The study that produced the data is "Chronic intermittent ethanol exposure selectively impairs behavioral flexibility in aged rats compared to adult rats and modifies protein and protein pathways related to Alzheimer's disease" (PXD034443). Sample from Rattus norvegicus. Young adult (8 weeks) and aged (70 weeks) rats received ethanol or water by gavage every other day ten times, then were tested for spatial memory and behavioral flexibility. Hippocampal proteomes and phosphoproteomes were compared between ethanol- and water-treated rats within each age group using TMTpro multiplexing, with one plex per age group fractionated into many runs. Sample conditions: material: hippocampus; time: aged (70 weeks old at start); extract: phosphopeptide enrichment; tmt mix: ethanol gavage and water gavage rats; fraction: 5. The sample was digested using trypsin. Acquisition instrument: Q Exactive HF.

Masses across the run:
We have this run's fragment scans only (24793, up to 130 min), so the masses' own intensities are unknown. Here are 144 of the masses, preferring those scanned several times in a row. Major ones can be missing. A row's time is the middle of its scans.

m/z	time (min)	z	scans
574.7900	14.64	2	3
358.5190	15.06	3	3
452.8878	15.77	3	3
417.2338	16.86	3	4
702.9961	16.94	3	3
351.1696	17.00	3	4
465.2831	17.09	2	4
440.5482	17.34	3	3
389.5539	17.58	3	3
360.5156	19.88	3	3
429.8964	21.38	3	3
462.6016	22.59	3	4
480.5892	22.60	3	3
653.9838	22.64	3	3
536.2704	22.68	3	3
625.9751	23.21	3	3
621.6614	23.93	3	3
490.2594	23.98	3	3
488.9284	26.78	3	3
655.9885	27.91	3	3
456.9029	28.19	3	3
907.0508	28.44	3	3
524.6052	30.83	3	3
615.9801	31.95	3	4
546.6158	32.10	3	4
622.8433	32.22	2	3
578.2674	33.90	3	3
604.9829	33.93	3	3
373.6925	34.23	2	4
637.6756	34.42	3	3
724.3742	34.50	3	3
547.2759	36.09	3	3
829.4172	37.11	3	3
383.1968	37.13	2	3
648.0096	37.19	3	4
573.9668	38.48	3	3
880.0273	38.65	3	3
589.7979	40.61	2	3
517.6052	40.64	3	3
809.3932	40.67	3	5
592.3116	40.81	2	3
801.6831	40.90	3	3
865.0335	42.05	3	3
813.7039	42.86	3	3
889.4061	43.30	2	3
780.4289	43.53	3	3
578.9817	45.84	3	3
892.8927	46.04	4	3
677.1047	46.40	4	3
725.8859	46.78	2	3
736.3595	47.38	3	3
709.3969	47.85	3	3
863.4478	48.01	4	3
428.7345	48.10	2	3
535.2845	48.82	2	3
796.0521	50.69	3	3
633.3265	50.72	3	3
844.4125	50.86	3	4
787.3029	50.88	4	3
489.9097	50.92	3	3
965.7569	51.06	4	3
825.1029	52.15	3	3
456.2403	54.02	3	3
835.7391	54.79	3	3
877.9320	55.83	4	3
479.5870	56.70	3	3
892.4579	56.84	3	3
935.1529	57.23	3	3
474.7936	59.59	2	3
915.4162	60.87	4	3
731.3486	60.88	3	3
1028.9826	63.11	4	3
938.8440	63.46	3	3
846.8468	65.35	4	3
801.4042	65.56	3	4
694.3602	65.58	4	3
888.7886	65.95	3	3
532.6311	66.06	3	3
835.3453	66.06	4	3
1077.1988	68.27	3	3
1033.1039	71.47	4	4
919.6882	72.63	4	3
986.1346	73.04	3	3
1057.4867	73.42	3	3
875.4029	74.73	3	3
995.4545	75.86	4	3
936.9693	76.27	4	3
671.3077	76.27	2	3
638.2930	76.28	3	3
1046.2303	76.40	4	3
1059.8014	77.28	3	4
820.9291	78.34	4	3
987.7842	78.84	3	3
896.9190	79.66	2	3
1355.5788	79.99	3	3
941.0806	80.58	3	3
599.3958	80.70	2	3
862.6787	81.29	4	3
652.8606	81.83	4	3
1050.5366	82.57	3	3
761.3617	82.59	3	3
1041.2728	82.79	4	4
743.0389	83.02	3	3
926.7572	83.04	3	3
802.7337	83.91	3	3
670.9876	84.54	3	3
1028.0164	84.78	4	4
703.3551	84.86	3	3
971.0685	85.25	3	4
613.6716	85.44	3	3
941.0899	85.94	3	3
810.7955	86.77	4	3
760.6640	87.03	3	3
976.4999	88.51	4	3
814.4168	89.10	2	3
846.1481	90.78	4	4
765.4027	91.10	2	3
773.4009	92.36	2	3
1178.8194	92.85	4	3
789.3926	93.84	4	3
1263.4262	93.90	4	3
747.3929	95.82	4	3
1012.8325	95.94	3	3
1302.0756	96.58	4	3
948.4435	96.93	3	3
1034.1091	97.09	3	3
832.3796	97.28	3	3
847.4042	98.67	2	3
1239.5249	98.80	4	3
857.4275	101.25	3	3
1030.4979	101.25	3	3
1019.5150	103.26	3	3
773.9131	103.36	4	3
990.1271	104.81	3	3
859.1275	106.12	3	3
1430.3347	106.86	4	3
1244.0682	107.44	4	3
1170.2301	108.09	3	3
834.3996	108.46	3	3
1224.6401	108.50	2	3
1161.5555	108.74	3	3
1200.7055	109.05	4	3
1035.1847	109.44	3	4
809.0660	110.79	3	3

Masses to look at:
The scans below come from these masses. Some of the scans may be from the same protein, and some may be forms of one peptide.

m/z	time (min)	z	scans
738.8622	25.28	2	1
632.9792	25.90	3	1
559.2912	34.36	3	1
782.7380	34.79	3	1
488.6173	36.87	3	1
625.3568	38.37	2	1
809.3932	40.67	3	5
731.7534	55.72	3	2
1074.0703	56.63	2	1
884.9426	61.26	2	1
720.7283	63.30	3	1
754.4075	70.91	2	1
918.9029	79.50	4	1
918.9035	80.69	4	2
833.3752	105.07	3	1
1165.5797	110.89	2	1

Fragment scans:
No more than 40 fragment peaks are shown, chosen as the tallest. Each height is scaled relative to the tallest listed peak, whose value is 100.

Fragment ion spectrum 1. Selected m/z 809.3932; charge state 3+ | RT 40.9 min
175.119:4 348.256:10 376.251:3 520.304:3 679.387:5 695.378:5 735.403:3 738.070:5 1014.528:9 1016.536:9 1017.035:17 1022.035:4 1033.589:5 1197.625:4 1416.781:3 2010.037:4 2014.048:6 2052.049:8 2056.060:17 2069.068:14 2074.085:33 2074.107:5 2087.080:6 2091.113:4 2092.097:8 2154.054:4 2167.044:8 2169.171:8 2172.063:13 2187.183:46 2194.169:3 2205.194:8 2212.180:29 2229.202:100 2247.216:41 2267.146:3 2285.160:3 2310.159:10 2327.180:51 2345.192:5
Best candidate: (+304.21)-GGTPAGS(+79.97)TRGS(+79.97)PTRPNPPVR
Certainty: 0.70
Other possibilities: (+304.21)-GGTPAGST(+79.97)RGS(+79.97)PTRPNPPVR (0.05); (+304.21)-GGTPAGS(+79.97)T(+79.97)RGSPTRPNPPVR (0.05); other (0.20)
From: Dihydropyrimidinase-related protein 3 (Dpysl3, Q62952)
Fragment matches for the leading candidate:
175.119 4 y(1)
348.256 10 unknown
376.251 3 unknown
520.304 3 b(3)
679.387 5 y(6)
695.378 5 unknown
735.403 3 unknown
738.070 5 unknown
1014.528 9 unknown
1016.536 9 unknown
1017.035 17 unknown
1022.035 4 unknown
1033.589 5 y(9)
1197.625 4 unknown
1416.781 3 y(13)-H3PO4
2010.037 4 unknown
2014.048 6 unknown
2052.049 8 unknown
2056.060 17 unknown
2069.068 14 unknown
2074.085 33 unknown
2074.107 5 unknown
2087.080 6 unknown
2091.113 4 unknown
2092.097 8 unknown
2154.054 4 b(19)-H3PO4
2167.044 8 unknown
2169.171 8 unknown
2172.063 13 unknown
2187.183 46 unknown
2194.169 3 unknown
2205.194 8 unknown
2212.180 29 unknown
2229.202 100 unknown
2247.216 41 unknown
2267.146 3 unknown
2285.160 3 unknown
2310.159 10 unknown
2327.180 51 unknown
2345.192 5 unknown

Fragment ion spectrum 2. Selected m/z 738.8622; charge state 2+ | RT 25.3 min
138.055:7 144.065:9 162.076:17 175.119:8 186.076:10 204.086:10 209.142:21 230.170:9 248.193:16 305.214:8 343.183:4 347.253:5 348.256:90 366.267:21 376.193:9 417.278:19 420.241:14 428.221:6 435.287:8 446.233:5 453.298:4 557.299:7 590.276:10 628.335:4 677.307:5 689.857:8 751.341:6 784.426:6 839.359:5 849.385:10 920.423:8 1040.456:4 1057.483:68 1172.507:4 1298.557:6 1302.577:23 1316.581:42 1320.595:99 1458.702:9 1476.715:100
Best candidate: (+304.21)-DHAGVMGESNR
Certainty: 0.99
From: Rap1 GTPase-GDP dissociation stimulator 1 (Rap1gds1, A0A0G2K1D2)
Fragment matches:
138.055 7 unknown
144.065 9 unknown
162.076 17 unknown
175.119 8 y(1)
186.076 10 unknown
204.086 10 unknown
209.142 21 unknown
230.170 9 unknown
248.193 16 unknown
305.214 8 tag ion
343.183 4 unknown
347.253 5 unknown
348.256 90 unknown
366.267 21 unknown
376.193 9 y(3)
417.278 19 unknown
420.241 14 b(1)
428.221 6 unknown
435.287 8 unknown
446.233 5 unknown
453.298 4 unknown
557.299 7 b(2)
590.276 10 unknown
628.335 4 b(3)
677.307 5 unknown
689.857 8 unknown
751.341 6 unknown
784.426 6 b(5)
839.359 5 unknown
849.385 10 y(8)
920.423 8 y(9)
1040.456 4 y(10)-NH3
1057.483 68 y(10)
1172.507 4 unknown
1298.557 6 unknown
1302.577 23 unknown
1316.581 42 unknown
1320.595 99 unknown
1458.702 9 unknown
1476.715 100 precursor

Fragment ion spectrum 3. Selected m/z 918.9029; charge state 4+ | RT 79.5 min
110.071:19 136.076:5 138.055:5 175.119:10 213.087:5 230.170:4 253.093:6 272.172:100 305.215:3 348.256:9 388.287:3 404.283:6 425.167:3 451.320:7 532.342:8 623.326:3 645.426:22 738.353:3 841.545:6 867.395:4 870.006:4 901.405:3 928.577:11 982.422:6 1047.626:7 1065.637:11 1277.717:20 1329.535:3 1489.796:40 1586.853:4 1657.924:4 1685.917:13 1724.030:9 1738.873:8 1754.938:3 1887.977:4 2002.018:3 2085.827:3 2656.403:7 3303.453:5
Best candidate: (+304.21)-VQIPVSHPDPDPVSDNEDDS(+79.97)YDEDVHDPR
Certainty: 0.95
From: Tight junction protein ZO-1 (Tjp1, A0A0G2K2P5)
Fragment matches:
110.071 19 imm. H
136.076 5 imm. Y
138.055 5 unknown
175.119 10 y(1)
213.087 5 internal-PD
230.170 4 unknown
253.093 6 internal-HD
272.172 100 y(2)
305.215 3 tag ion
348.256 9 unknown
388.287 3 unknown
404.283 6 b(1)
425.167 3 internal-PDPD
451.320 7 unknown
532.342 8 b(2)
623.326 3 y(5)
645.426 22 b(3)
738.353 3 y(6)
841.545 6 b(5)
867.395 4 y(7)
870.006 4 unknown
901.405 3 unknown
928.577 11 b(6)
982.422 6 y(8)
1047.626 7 b(7)-H2O
1065.637 11 b(7)
1277.717 20 b(9)
1329.535 3 y(11)-H3PO4
1489.796 40 b(11)
1586.853 4 b(12)
1657.924 4 a(13)
1685.917 13 b(13)
1724.030 9 unknown
1738.873 8 unknown
1754.938 3 b(14)-H2O
1887.977 4 b(15)
2002.018 3 b(16)
2085.827 3 y(18)-H3PO4
2656.403 7 unknown
3303.453 5 b(27)-H3PO4

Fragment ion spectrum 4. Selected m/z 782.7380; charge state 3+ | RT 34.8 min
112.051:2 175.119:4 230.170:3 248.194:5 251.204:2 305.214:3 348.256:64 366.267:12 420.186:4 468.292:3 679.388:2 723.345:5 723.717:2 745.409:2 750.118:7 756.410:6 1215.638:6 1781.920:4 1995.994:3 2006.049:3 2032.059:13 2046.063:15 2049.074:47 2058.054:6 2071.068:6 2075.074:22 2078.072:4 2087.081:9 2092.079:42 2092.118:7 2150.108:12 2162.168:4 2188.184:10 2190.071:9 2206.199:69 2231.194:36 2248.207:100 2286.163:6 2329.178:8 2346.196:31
Best candidate: (+304.21)-GGTPAGSTRGS(+79.97)PTRPNPPVR
Certainty: 0.60
Other possibilities: (+304.21)-GGTPAGS(+79.97)TRGSPTRPNPPVR (0.15); (+304.21)-GGTPAGST(+79.97)RGSPTRPNPPVR (0.05); (+304.21)-GGTPAGSTRGSPT(+79.97)RPNPPVR (0.05); other (0.15)
From: Dihydropyrimidinase-related protein 3 (Dpysl3, Q62952)
Fragment matches for the leading candidate:
112.051 2 unknown
175.119 4 y(1)
230.170 3 unknown
248.194 5 unknown
251.204 2 unknown
305.214 3 tag ion
348.256 64 unknown
366.267 12 unknown
420.186 4 unknown
468.292 3 y(4)
679.388 2 y(6)
723.345 5 unknown
723.717 2 unknown
745.409 2 b(6)
750.118 7 unknown
756.410 6 unknown
1215.638 6 b(11)-H3PO4
1781.920 4 unknown
1995.994 3 unknown
2006.049 3 unknown
2032.059 13 unknown
2046.063 15 unknown
2049.074 47 unknown
2058.054 6 unknown
2071.068 6 unknown
2075.074 22 unknown
2078.072 4 unknown
2087.081 9 unknown
2092.079 42 unknown
2092.118 7 unknown
2150.108 12 unknown
2162.168 4 unknown
2188.184 10 unknown
2190.071 9 unknown
2206.199 69 unknown
2231.194 36 unknown
2248.207 100 unknown
2286.163 6 unknown
2329.178 8 unknown
2346.196 31 precursor

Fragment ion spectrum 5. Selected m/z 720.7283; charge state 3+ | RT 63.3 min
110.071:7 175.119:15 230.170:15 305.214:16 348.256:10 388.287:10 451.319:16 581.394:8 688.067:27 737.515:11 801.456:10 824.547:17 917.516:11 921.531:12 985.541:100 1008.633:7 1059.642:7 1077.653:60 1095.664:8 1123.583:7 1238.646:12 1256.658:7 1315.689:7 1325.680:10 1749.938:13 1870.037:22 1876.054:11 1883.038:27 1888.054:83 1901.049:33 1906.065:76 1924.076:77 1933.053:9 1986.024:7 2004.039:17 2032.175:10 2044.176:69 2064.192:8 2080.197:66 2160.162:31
Best candidate: (+304.21)-K(+304.21)SPSS(+79.97)PSLGSLQQR
Certainty: 0.85
Other possibilities: other (0.15)
From: Similar to CLIP-170-related protein (Predicted) (Clip3, A6J9W1)
Fragment matches:
110.071 7 unknown
175.119 15 y(1)
230.170 15 unknown
305.214 16 tag ion
348.256 10 unknown
388.287 10 unknown
451.319 16 unknown
581.394 8 unknown
688.067 27 precursor-H3PO4^3
737.515 11 b(1)
801.456 10 y(7)
824.547 17 b(2)
917.516 11 unknown
921.531 12 unknown
985.541 100 y(9)
1008.633 7 b(4)
1059.642 7 unknown
1077.653 60 b(5)-H3PO4
1095.664 8 unknown
1123.583 7 unknown
1238.646 12 y(12)-H3PO4
1256.658 7 unknown
1315.689 7 unknown
1325.680 10 y(13)-H3PO4
1749.938 13 unknown
1870.037 22 unknown
1876.054 11 unknown
1883.038 27 unknown
1888.054 83 unknown
1901.049 33 unknown
1906.065 76 unknown
1924.076 77 unknown
1933.053 9 unknown
1986.024 7 unknown
2004.039 17 unknown
2032.175 10 unknown
2044.176 69 unknown
2064.192 8 unknown
2080.197 66 unknown
2160.162 31 precursor

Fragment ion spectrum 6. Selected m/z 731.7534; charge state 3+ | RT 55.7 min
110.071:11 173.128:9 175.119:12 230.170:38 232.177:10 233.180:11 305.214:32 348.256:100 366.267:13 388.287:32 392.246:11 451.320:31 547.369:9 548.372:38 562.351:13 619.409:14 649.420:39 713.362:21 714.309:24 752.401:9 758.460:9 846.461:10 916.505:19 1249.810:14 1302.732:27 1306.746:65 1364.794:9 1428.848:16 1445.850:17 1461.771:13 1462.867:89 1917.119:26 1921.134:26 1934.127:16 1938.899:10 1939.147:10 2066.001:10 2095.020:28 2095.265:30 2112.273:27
Best candidate: (+304.21)-SVASS(+79.97)QPAK(+304.21)PTK(+304.21)
Certainty: 0.45
Other possibilities: (+304.21)-SVAS(+79.97)SQPAK(+304.21)PTK(+304.21) (0.45)
From: Tight junction protein ZO-1 (Tjp1, A0A0G2K2P5)
Fragment matches for the leading candidate:
110.071 11 unknown
173.128 9 unknown
175.119 12 unknown
230.170 38 unknown
232.177 10 unknown
233.180 11 unknown
305.214 32 tag ion
348.256 100 unknown
366.267 13 unknown
388.287 32 unknown
392.246 11 b(1)
451.320 31 y(1)
547.369 9 unknown
548.372 38 unknown
562.351 13 b(3)
619.409 14 unknown
649.420 39 y(3)
713.362 21 unknown
714.309 24 unknown
752.401 9 unknown
758.460 9 unknown
846.461 10 b(6)-H3PO4
916.505 19 unknown
1249.810 14 y(6)
1302.732 27 unknown
1306.746 65 unknown
1364.794 9 unknown
1428.848 16 unknown
1445.850 17 unknown
1461.771 13 unknown
1462.867 89 unknown
1917.119 26 unknown
1921.134 26 unknown
1934.127 16 unknown
1938.899 10 unknown
1939.147 10 unknown
2066.001 10 unknown
2095.020 28 unknown
2095.265 30 unknown
2112.273 27 unknown

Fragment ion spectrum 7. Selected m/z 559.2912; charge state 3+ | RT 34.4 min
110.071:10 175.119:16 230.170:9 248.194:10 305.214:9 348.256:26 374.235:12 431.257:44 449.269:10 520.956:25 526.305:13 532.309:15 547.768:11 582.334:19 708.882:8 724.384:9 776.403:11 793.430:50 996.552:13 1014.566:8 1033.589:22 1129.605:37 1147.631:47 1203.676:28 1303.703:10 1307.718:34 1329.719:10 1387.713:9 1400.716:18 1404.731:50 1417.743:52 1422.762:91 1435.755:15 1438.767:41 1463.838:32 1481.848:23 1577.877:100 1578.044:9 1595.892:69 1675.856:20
Best candidate: (+304.21)-GS(+79.97)PTRPNPPVRN
Certainty: 0.70
Other possibilities: (+304.21)-GSPT(+79.97)RPNPPVRN (0.05); other (0.25)
From: Dihydropyrimidinase-related protein 3 (Dpysl3, Q62952), if the peptide is right
Fragment matches for the leading candidate:
110.071 10 unknown
175.119 16 unknown
230.170 9 unknown
248.194 10 unknown
305.214 9 tag ion
348.256 26 unknown
374.235 12 unknown
431.257 44 b(2)-H3PO4
449.269 10 unknown
520.956 25 unknown
526.305 13 unknown
532.309 15 unknown
547.768 11 b(7)^2
582.334 19 y(5)
708.882 8 unknown
724.384 9 unknown
776.403 11 y(7)-NH3
793.430 50 y(7)
996.552 13 b(7)-H3PO4
1014.566 8 unknown
1033.589 22 unknown
1129.605 37 unknown
1147.631 47 y(10)
1203.676 28 unknown
1303.703 10 unknown
1307.718 34 unknown
1329.719 10 unknown
1387.713 9 b(10)
1400.716 18 unknown
1404.731 50 unknown
1417.743 52 unknown
1422.762 91 unknown
1435.755 15 unknown
1438.767 41 unknown
1463.838 32 unknown
1481.848 23 unknown
1577.877 100 unknown
1578.044 9 unknown
1595.892 69 unknown
1675.856 20 precursor

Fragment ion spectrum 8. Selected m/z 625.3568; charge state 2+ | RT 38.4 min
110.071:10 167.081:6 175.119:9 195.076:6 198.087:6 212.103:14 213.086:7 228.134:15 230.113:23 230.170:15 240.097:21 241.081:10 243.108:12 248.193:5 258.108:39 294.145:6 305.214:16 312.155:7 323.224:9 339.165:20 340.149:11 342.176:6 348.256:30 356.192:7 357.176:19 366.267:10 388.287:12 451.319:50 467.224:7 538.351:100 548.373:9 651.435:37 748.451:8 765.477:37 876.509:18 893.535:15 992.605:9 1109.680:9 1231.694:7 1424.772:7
Best candidate: QEVQNLSK(+304.21)
Certainty: 0.99
From: Dihydropyrimidinase-related protein 3 (Dpysl3, Q62952)
Fragment matches:
110.071 10 unknown
167.081 6 unknown
175.119 9 unknown
195.076 6 unknown
198.087 6 unknown
212.103 14 unknown
213.086 7 unknown
228.134 15 internal-VQ
230.113 23 a(2)
230.170 15 unknown
240.097 21 b(2)-H2O
241.081 10 b(2)-NH3
243.108 12 internal-QN
248.193 5 unknown
258.108 39 b(2)
294.145 6 unknown
305.214 16 tag ion
312.155 7 unknown
323.224 9 unknown
339.165 20 b(3)-H2O
340.149 11 b(3)-NH3
342.176 6 internal-VQN
348.256 30 unknown
356.192 7 internal-QNL
357.176 19 b(3)
366.267 10 unknown
388.287 12 unknown
451.319 50 y(1)
467.224 7 b(4)-H2O
538.351 100 y(2)
548.373 9 unknown
651.435 37 y(3)
748.451 8 y(4)-NH3
765.477 37 y(4)
876.509 18 y(5)-NH3
893.535 15 y(5)
992.605 9 y(6)
1109.680 9 unknown
1231.694 7 unknown
1424.772 7 unknown

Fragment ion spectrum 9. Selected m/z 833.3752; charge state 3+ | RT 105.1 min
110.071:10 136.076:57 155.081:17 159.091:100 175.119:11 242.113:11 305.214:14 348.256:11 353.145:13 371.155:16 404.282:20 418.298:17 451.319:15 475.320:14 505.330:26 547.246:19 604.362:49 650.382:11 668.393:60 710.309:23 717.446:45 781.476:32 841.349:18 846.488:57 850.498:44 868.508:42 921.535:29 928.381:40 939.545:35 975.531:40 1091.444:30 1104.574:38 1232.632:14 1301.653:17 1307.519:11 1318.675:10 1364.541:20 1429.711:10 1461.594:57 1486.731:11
Best candidate: (+304.21)-LSYLSAPGSEYSMYS(+79.97)TDSR
Certainty: 0.55
Other possibilities: (+304.21)-LSYLSAPGSEYSMYST(+79.97)DSR (0.30); (+304.21)-LSYLSAPGSEYSMYSTDS(+79.97)R (0.15)
From: Tight junction protein ZO-1 (Tjp1, A0A0G2K2P5)
Fragment matches for the leading candidate:
110.071 10 unknown
136.076 57 imm. Y
155.081 17 internal-PG
159.091 100 unknown
175.119 11 y(1)
242.113 11 internal-PGS
305.214 14 tag ion
348.256 11 unknown
353.145 13 unknown
371.155 16 internal-PGSE
404.282 20 unknown
418.298 17 b(1)
451.319 15 unknown
475.320 14 unknown
505.330 26 b(2)
547.246 19 y(5)-H3PO4
604.362 49 unknown
650.382 11 b(3)-H2O
668.393 60 b(3)
710.309 23 y(6)-H3PO4
717.446 45 unknown
781.476 32 b(4)
841.349 18 y(7)-H3PO4
846.488 57 unknown
850.498 44 b(5)-H2O
868.508 42 b(5)
921.535 29 b(6)-H2O
928.381 40 y(8)-H3PO4
939.545 35 b(6)
975.531 40 unknown
1091.444 30 y(9)-H3PO4
1104.574 38 unknown
1232.632 14 unknown
1301.653 17 unknown
1307.519 11 y(11)-H3PO4
1318.675 10 unknown
1364.541 20 y(12)-H3PO4
1429.711 10 unknown
1461.594 57 y(13)-H3PO4
1486.731 11 unknown

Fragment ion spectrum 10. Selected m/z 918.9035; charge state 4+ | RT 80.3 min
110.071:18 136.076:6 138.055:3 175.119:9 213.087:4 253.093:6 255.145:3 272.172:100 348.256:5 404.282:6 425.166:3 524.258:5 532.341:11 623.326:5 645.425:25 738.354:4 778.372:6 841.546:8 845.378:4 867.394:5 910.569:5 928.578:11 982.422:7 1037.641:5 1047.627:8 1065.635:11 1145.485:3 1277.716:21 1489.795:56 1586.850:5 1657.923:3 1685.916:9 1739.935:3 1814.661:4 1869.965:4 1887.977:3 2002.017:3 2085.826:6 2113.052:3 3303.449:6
Same precursor as scan 3. The peaks in common include scan 3's b(15), b(16), y(1), y(2), y(5), y(6), y(7) and y(8).
Best candidate: (+304.21)-VQIPVSHPDPDPVSDNEDDS(+79.97)YDEDVHDPR
Certainty: 0.70
Other possibilities: (+304.21)-VQIPVSHPDPDPVS(+79.97)DNEDDSYDEDVHDPR (0.25)
From: Tight junction protein ZO-1 (Tjp1, A0A0G2K2P5)
Fragment matches for the leading candidate:
110.071 18 imm. H
136.076 6 imm. Y
138.055 3 unknown
175.119 9 y(1)
213.087 4 internal-PD
253.093 6 internal-HD
255.145 3 y(2)-NH3
272.172 100 y(2)
348.256 5 unknown
404.282 6 b(1)
425.166 3 internal-PDPD
524.258 5 y(4)
532.341 11 b(2)
623.326 5 y(5)
645.425 25 b(3)
738.354 4 y(6)
778.372 6 unknown
841.546 8 b(5)
845.378 4 unknown
867.394 5 y(7)
910.569 5 b(6)-H2O
928.578 11 b(6)
982.422 7 y(8)
1037.641 5 a(7)
1047.627 8 b(7)-H2O
1065.635 11 b(7)
1145.485 3 y(9)
1277.716 21 b(9)
1489.795 56 b(11)
1586.850 5 b(12)
1657.923 3 a(13)
1685.916 9 b(13)
1739.935 3 unknown
1814.661 4 unknown
1869.965 4 b(15)-H2O
1887.977 3 b(15)
2002.017 3 b(16)
2085.826 6 y(18)-H3PO4
2113.052 3 b(17)-H2O
3303.449 6 b(27)-H3PO4

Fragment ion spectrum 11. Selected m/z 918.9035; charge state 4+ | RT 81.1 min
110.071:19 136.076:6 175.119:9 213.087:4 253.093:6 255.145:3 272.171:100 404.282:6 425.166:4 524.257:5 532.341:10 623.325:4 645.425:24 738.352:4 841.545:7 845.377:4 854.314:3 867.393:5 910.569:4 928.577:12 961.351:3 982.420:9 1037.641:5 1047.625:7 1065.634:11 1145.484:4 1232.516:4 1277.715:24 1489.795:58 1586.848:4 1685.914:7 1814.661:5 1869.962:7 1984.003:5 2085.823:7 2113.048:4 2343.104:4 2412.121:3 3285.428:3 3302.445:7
The same precursor as scan 3, but 2 min later. A modification may sit on another residue here, which would move the fragments between the two sites. Recurring here: that scan's b(12), b(13), y(1), y(2), y(5), y(6), y(7) and y(8).
Best candidate: (+304.21)-VQIPVSHPDPDPVS(+79.97)DNEDDSYDEDVHDPR
Certainty: 0.99
From: Tight junction protein ZO-1 (Tjp1, A0A0G2K2P5)
Fragment matches:
110.071 19 imm. H
136.076 6 imm. Y
175.119 9 y(1)
213.087 4 internal-PD
253.093 6 internal-HD
255.145 3 y(2)-NH3
272.171 100 y(2)
404.282 6 b(1)
425.166 4 internal-PDPD
524.257 5 y(4)
532.341 10 b(2)
623.325 4 y(5)
645.425 24 b(3)
738.352 4 y(6)
841.545 7 b(5)
845.377 4 unknown
854.314 3 unknown
867.393 5 y(7)
910.569 4 b(6)-H2O
928.577 12 b(6)
961.351 3 unknown
982.420 9 y(8)
1037.641 5 a(7)
1047.625 7 b(7)-H2O
1065.634 11 b(7)
1145.484 4 y(9)
1232.516 4 y(10)
1277.715 24 b(9)
1489.795 58 b(11)
1586.848 4 b(12)
1685.914 7 b(13)
1814.661 5 unknown
1869.962 7 b(15)-H3PO4
1984.003 5 b(16)-H3PO4
2085.823 7 y(18)-H3PO4
2113.048 4 b(17)-H3PO4
2343.104 4 b(19)-H3PO4
2412.121 3 unknown
3285.428 3 unknown
3302.445 7 unknown

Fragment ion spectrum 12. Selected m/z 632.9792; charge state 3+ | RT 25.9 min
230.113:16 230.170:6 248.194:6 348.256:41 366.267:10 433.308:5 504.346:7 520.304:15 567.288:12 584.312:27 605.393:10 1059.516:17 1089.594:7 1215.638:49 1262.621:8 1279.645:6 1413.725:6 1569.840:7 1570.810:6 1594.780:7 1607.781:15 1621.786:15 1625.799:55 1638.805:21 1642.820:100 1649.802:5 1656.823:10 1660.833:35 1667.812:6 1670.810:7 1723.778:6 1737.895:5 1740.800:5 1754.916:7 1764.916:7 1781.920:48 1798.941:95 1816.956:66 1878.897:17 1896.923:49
Best candidate: (+304.21)-GGTPAGSTRGS(+79.97)PTRPN
Certainty: 0.80
Other possibilities: (+304.21)-GGTPAGS(+79.97)TRGSPTRPN (0.05); other (0.15)
From: Dihydropyrimidinase-related protein 3 (Dpysl3, Q62952)
Fragment matches for the leading candidate:
230.113 16 y(2)
230.170 6 unknown
248.194 6 unknown
348.256 41 unknown
366.267 10 unknown
433.308 5 unknown
504.346 7 unknown
520.304 15 b(3)
567.288 12 y(5)-NH3
584.312 27 y(5)
605.393 10 unknown
1059.516 17 unknown
1089.594 7 b(9)
1215.638 49 b(11)-H3PO4
1262.621 8 unknown
1279.645 6 y(13)-H3PO4
1413.725 6 b(13)-H3PO4
1569.840 7 b(14)-H3PO4
1570.810 6 unknown
1594.780 7 unknown
1607.781 15 unknown
1621.786 15 unknown
1625.799 55 unknown
1638.805 21 unknown
1642.820 100 unknown
1649.802 5 b(14)-H2O
1656.823 10 unknown
1660.833 35 unknown
1667.812 6 b(14)
1670.810 7 unknown
1723.778 6 unknown
1737.895 5 unknown
1740.800 5 unknown
1754.916 7 unknown
1764.916 7 unknown
1781.920 48 unknown
1798.941 95 unknown
1816.956 66 unknown
1878.897 17 unknown
1896.923 49 precursor

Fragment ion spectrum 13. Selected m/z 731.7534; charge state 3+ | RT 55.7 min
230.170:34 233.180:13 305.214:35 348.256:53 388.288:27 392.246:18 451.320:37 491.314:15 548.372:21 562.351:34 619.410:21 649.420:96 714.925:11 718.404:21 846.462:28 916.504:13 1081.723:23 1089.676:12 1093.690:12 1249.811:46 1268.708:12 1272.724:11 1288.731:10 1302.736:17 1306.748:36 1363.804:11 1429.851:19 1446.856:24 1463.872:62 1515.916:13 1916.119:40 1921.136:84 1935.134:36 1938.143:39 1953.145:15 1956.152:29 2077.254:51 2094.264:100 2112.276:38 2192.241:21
Best candidate: (+304.21)-SVASS(+79.97)QPAK(+304.21)PTK(+304.21)
Certainty: 0.50
Other possibilities: (+304.21)-SVAS(+79.97)SQPAK(+304.21)PTK(+304.21) (0.45)
From: Tight junction protein ZO-1 (Tjp1, A0A0G2K2P5)
Fragment matches for the leading candidate:
230.170 34 unknown
233.180 13 unknown
305.214 35 tag ion
348.256 53 unknown
388.288 27 unknown
392.246 18 b(1)
451.320 37 y(1)
491.314 15 b(2)
548.372 21 unknown
562.351 34 b(3)
619.410 21 unknown
649.420 96 y(3)
714.925 11 unknown
718.404 21 b(5)-H3PO4
846.462 28 b(6)-H3PO4
916.504 13 unknown
1081.723 23 y(4)
1089.676 12 unknown
1093.690 12 unknown
1249.811 46 y(6)
1268.708 12 unknown
1272.724 11 unknown
1288.731 10 unknown
1302.736 17 unknown
1306.748 36 unknown
1363.804 11 unknown
1429.851 19 unknown
1446.856 24 b(9)-H3PO4
1463.872 62 unknown
1515.916 13 unknown
1916.119 40 unknown
1921.136 84 unknown
1935.134 36 unknown
1938.143 39 unknown
1953.145 15 unknown
1956.152 29 unknown
2077.254 51 unknown
2094.264 100 unknown
2112.276 38 unknown
2192.241 21 unknown

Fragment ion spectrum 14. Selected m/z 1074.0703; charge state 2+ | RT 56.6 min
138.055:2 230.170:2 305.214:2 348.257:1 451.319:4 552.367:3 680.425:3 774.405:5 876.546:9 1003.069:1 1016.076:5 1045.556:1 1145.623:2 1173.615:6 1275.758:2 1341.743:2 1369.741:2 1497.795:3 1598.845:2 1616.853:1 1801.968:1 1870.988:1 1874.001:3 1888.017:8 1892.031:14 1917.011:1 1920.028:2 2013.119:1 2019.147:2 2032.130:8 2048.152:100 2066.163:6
Best candidate: (+304.21)-S(+79.97)REDLSAQPVQTK(+304.21)
Certainty: 0.98
From: Tight junction protein ZO-1 (Tjp1, A0A0G2K2P5)
Fragment matches:
138.055 2 unknown
230.170 2 unknown
305.214 2 tag ion
348.257 1 unknown
451.319 4 y(1)
552.367 3 y(2)
680.425 3 y(3)
774.405 5 b(4)-H3PO4
876.546 9 y(5)
1003.069 1 unknown
1016.076 5 unknown
1045.556 1 b(7)-H3PO4
1145.623 2 unknown
1173.615 6 b(8)-H3PO4
1275.758 2 y(9)
1341.743 2 unknown
1369.741 2 b(10)-H3PO4
1497.795 3 b(11)-H3PO4
1598.845 2 b(12)-H3PO4
1616.853 1 unknown
1801.968 1 unknown
1870.988 1 unknown
1874.001 3 unknown
1888.017 8 unknown
1892.031 14 unknown
1917.011 1 unknown
1920.028 2 unknown
2013.119 1 unknown
2019.147 2 unknown
2032.130 8 unknown
2048.152 100 unknown
2066.163 6 unknown

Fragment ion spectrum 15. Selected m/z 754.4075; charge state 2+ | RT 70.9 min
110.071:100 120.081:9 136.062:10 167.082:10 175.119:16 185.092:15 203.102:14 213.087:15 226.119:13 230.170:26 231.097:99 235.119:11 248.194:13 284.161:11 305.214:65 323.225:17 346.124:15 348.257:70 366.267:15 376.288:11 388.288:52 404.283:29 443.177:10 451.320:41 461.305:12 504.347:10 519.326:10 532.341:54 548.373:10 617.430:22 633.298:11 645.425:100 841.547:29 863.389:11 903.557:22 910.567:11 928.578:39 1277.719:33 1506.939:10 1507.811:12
Against scan 3, this peptide measures about 2164.78 Da lighter. Recurring here: that scan's b(1), b(2), b(3), b(5), b(6) and b(9).
Best candidate: (+304.21)-VQIPVSHPDPD
Certainty: 0.99
From: Tight junction protein ZO-1 (Tjp1, A0A0G2K2P5)
Fragment matches:
110.071 100 imm. H
120.081 9 unknown
136.062 10 unknown
167.082 10 unknown
175.119 16 unknown
185.092 15 unknown
203.102 14 unknown
213.087 15 y(2)-H2O
226.119 13 unknown
230.170 26 unknown
231.097 99 y(2)
235.119 11 internal-HP
248.194 13 unknown
284.161 11 internal-PVS
305.214 65 tag ion
323.225 17 unknown
346.124 15 y(3)
348.257 70 unknown
366.267 15 unknown
376.288 11 a(1)
388.288 52 unknown
404.283 29 b(1)
443.177 10 y(4)
451.320 41 unknown
461.305 12 unknown
504.347 10 a(2)
519.326 10 unknown
532.341 54 b(2)
548.373 10 unknown
617.430 22 a(3)
633.298 11 internal-PVSHPD
645.425 100 b(3)
841.547 29 b(5)
863.389 11 y(8)
903.557 22 unknown
910.567 11 b(6)-H2O
928.578 39 b(6)
1277.719 33 b(9)
1506.939 10 unknown
1507.811 12 precursor

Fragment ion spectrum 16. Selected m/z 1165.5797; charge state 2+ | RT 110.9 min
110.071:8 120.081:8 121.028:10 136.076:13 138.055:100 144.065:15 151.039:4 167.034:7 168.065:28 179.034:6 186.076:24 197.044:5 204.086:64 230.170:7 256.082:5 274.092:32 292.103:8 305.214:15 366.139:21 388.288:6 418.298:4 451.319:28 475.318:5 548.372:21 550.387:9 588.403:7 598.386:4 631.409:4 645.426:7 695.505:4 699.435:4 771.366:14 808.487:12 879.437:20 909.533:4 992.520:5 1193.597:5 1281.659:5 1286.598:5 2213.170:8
Best candidate: (+304.21)-GMYDGPVFDLTTT(+79.97)PK(+304.21)
Certainty: 0.75
Other possibilities: (+304.21)-GMYDGPVFDLT(+79.97)TTPK(+304.21) (0.05); (+304.21)-GMYDGPVFDLTT(+79.97)TPK(+304.21) (0.05)
From: Dihydropyrimidinase-related protein 3 (Dpysl3, Q62952)
Fragment matches for the leading candidate:
110.071 8 unknown
120.081 8 imm. F
121.028 10 unknown
136.076 13 imm. Y
138.055 100 unknown
144.065 15 unknown
151.039 4 unknown
167.034 7 unknown
168.065 28 unknown
179.034 6 unknown
186.076 24 unknown
197.044 5 unknown
204.086 64 unknown
230.170 7 unknown
256.082 5 unknown
274.092 32 unknown
292.103 8 unknown
305.214 15 tag ion
366.139 21 unknown
388.288 6 unknown
418.298 4 unknown
451.319 28 y(1)
475.318 5 unknown
548.372 21 y(2)
550.387 9 unknown
588.403 7 unknown
598.386 4 unknown
631.409 4 y(3)-H3PO4
645.426 7 unknown
695.505 4 unknown
699.435 4 unknown
771.366 14 b(4)
808.487 12 unknown
879.437 20 unknown
909.533 4 unknown
992.520 5 unknown
1193.597 5 unknown
1281.659 5 unknown
1286.598 5 b(9)
2213.170 8 unknown

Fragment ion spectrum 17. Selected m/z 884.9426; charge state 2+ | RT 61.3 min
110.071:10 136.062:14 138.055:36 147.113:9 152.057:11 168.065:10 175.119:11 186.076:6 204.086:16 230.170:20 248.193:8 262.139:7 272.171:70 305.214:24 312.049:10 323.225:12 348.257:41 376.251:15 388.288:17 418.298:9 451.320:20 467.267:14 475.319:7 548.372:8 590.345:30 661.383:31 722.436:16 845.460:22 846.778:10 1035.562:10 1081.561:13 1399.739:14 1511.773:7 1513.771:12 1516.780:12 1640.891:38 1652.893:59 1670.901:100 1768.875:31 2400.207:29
Best candidate: (+304.21)-AVDAPPSSVTST(+79.97)PR
Certainty: 0.55
Other possibilities: (+304.21)-AVDAPPS(+79.97)SVTSTPR (0.10); (+304.21)-AVDAPPSSVTS(+79.97)TPR (0.10); (+304.21)-AVDAPPSS(+79.97)VTSTPR (0.10); other (0.15)
From: Similar to CLIP-170-related protein (Predicted) (Clip3, A6J9W1)
Fragment matches for the leading candidate:
110.071 10 unknown
136.062 14 unknown
138.055 36 unknown
147.113 9 unknown
152.057 11 unknown
168.065 10 unknown
175.119 11 y(1)
186.076 6 unknown
204.086 16 unknown
230.170 20 unknown
248.193 8 unknown
262.139 7 unknown
272.171 70 y(2)
305.214 24 tag ion
312.049 10 unknown
323.225 12 unknown
348.257 41 a(1)
376.251 15 b(1)
388.288 17 unknown
418.298 9 unknown
451.320 20 unknown
467.267 14 unknown
475.319 7 b(2)
548.372 8 unknown
590.345 30 b(3)
661.383 31 b(4)
722.436 16 unknown
845.460 22 unknown
846.778 10 unknown
1035.562 10 unknown
1081.561 13 y(11)-H3PO4
1399.739 14 b(12)-H3PO4
1511.773 7 unknown
1513.771 12 unknown
1516.780 12 unknown
1640.891 38 unknown
1652.893 59 unknown
1670.901 100 unknown
1768.875 31 precursor
2400.207 29 unknown

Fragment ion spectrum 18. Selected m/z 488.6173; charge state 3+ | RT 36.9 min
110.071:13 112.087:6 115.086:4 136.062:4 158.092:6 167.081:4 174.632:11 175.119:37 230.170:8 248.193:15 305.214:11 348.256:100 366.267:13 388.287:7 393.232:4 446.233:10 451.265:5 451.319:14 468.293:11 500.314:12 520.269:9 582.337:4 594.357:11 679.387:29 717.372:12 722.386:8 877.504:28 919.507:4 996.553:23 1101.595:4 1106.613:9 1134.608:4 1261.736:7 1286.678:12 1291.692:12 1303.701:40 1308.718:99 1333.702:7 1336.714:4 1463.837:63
Best candidate: (+304.21)-GS(-18.01)PTRPNPPVR
Certainty: 0.30
Other possibilities: (+304.21)-GSPT(-18.01)RPNPPVR (0.10); other (0.60)
From: Dihydropyrimidinase-related protein 3 (Dpysl3, Q62952), if the peptide is right
Fragment matches for the leading candidate:
110.071 13 unknown
112.087 6 imm. R-NH3
115.086 4 unknown
136.062 4 unknown
158.092 6 y(1)-NH3
167.081 4 unknown
174.632 11 unknown
175.119 37 y(1)
230.170 8 unknown
248.193 15 unknown
305.214 11 tag ion
348.256 100 unknown
366.267 13 unknown
388.287 7 unknown
393.232 4 b(5)^2
446.233 10 unknown
451.265 5 y(4)-NH3
451.319 14 unknown
468.293 11 y(4)
500.314 12 a(3)
520.269 9 unknown
582.337 4 y(5)
594.357 11 unknown
679.387 29 y(6)
717.372 12 unknown
722.386 8 unknown
877.504 28 unknown
919.507 4 y(8)-NH3
996.553 23 b(7)
1101.595 4 unknown
1106.613 9 unknown
1134.608 4 unknown
1261.736 7 unknown
1286.678 12 unknown
1291.692 12 unknown
1303.701 40 unknown
1308.718 99 unknown
1333.702 7 unknown
1336.714 4 unknown
1463.837 63 precursor

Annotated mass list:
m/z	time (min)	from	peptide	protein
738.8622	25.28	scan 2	(+304.21)-DHAGVMGESNR	Rap1gds1
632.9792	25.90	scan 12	(+304.21)-GGTPAGSTRGS(+79.97)PTRPN (site uncertain)	Dpysl3
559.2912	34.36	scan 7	(+304.21)-GS(+79.97)PTRPNPPVRN (uncertain)	Dpysl3, if the peptide is right
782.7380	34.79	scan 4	(+304.21)-GGTPAGSTRGS(+79.97)PTRPNPPVR (site uncertain)	Dpysl3
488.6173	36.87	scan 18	(+304.21)-GS(-18.01)PTRPNPPVR (only a guess)	Dpysl3, if the peptide is right
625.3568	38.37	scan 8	QEVQNLSK(+304.21)	Dpysl3
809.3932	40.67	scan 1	(+304.21)-GGTPAGS(+79.97)TRGS(+79.97)PTRPNPPVR (site uncertain)	Dpysl3
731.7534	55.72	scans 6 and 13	(+304.21)-SVASS(+79.97)QPAK(+304.21)PTK(+304.21) (site uncertain)	Tjp1
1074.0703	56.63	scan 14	(+304.21)-S(+79.97)REDLSAQPVQTK(+304.21)	Tjp1
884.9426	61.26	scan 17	(+304.21)-AVDAPPSSVTST(+79.97)PR (site uncertain)	Clip3
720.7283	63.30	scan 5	(+304.21)-K(+304.21)SPSS(+79.97)PSLGSLQQR	Clip3
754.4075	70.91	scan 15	(+304.21)-VQIPVSHPDPD	Tjp1
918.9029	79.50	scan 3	(+304.21)-VQIPVSHPDPDPVSDNEDDS(+79.97)YDEDVHDPR	Tjp1
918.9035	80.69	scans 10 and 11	(+304.21)-VQIPVSHPDPDPVS(+79.97)DNEDDSYDEDVHDPR	Tjp1
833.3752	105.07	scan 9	(+304.21)-LSYLSAPGSEYSMYS(+79.97)TDSR (site uncertain)	Tjp1
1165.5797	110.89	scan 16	(+304.21)-GMYDGPVFDLTTT(+79.97)PK(+304.21) (site uncertain)	Dpysl3

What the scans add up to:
- Scans 1, 4, 8, 12 and 16: 4 peptides of Dihydropyrimidinase-related protein 3 (Dpysl3, Q62952). These scans cover residues 150-157 and 497-531 of its 570 residues. Scans 7 and 18 may belong here too.
- Scans 3, 6, 9, 10, 11, 13, 14 and 15: 5 peptides of Tight junction protein ZO-1 (Tjp1, A0A0G2K2P5). These scans cover residues 112-140, 175-186, 617-629 and 820-838 of its 1765 residues.
- Scans 5 and 17: 2 peptides of Similar to CLIP-170-related protein (Predicted) (Clip3, A6J9W1). These scans cover residues 363-376 and 398-411 of its 547 residues.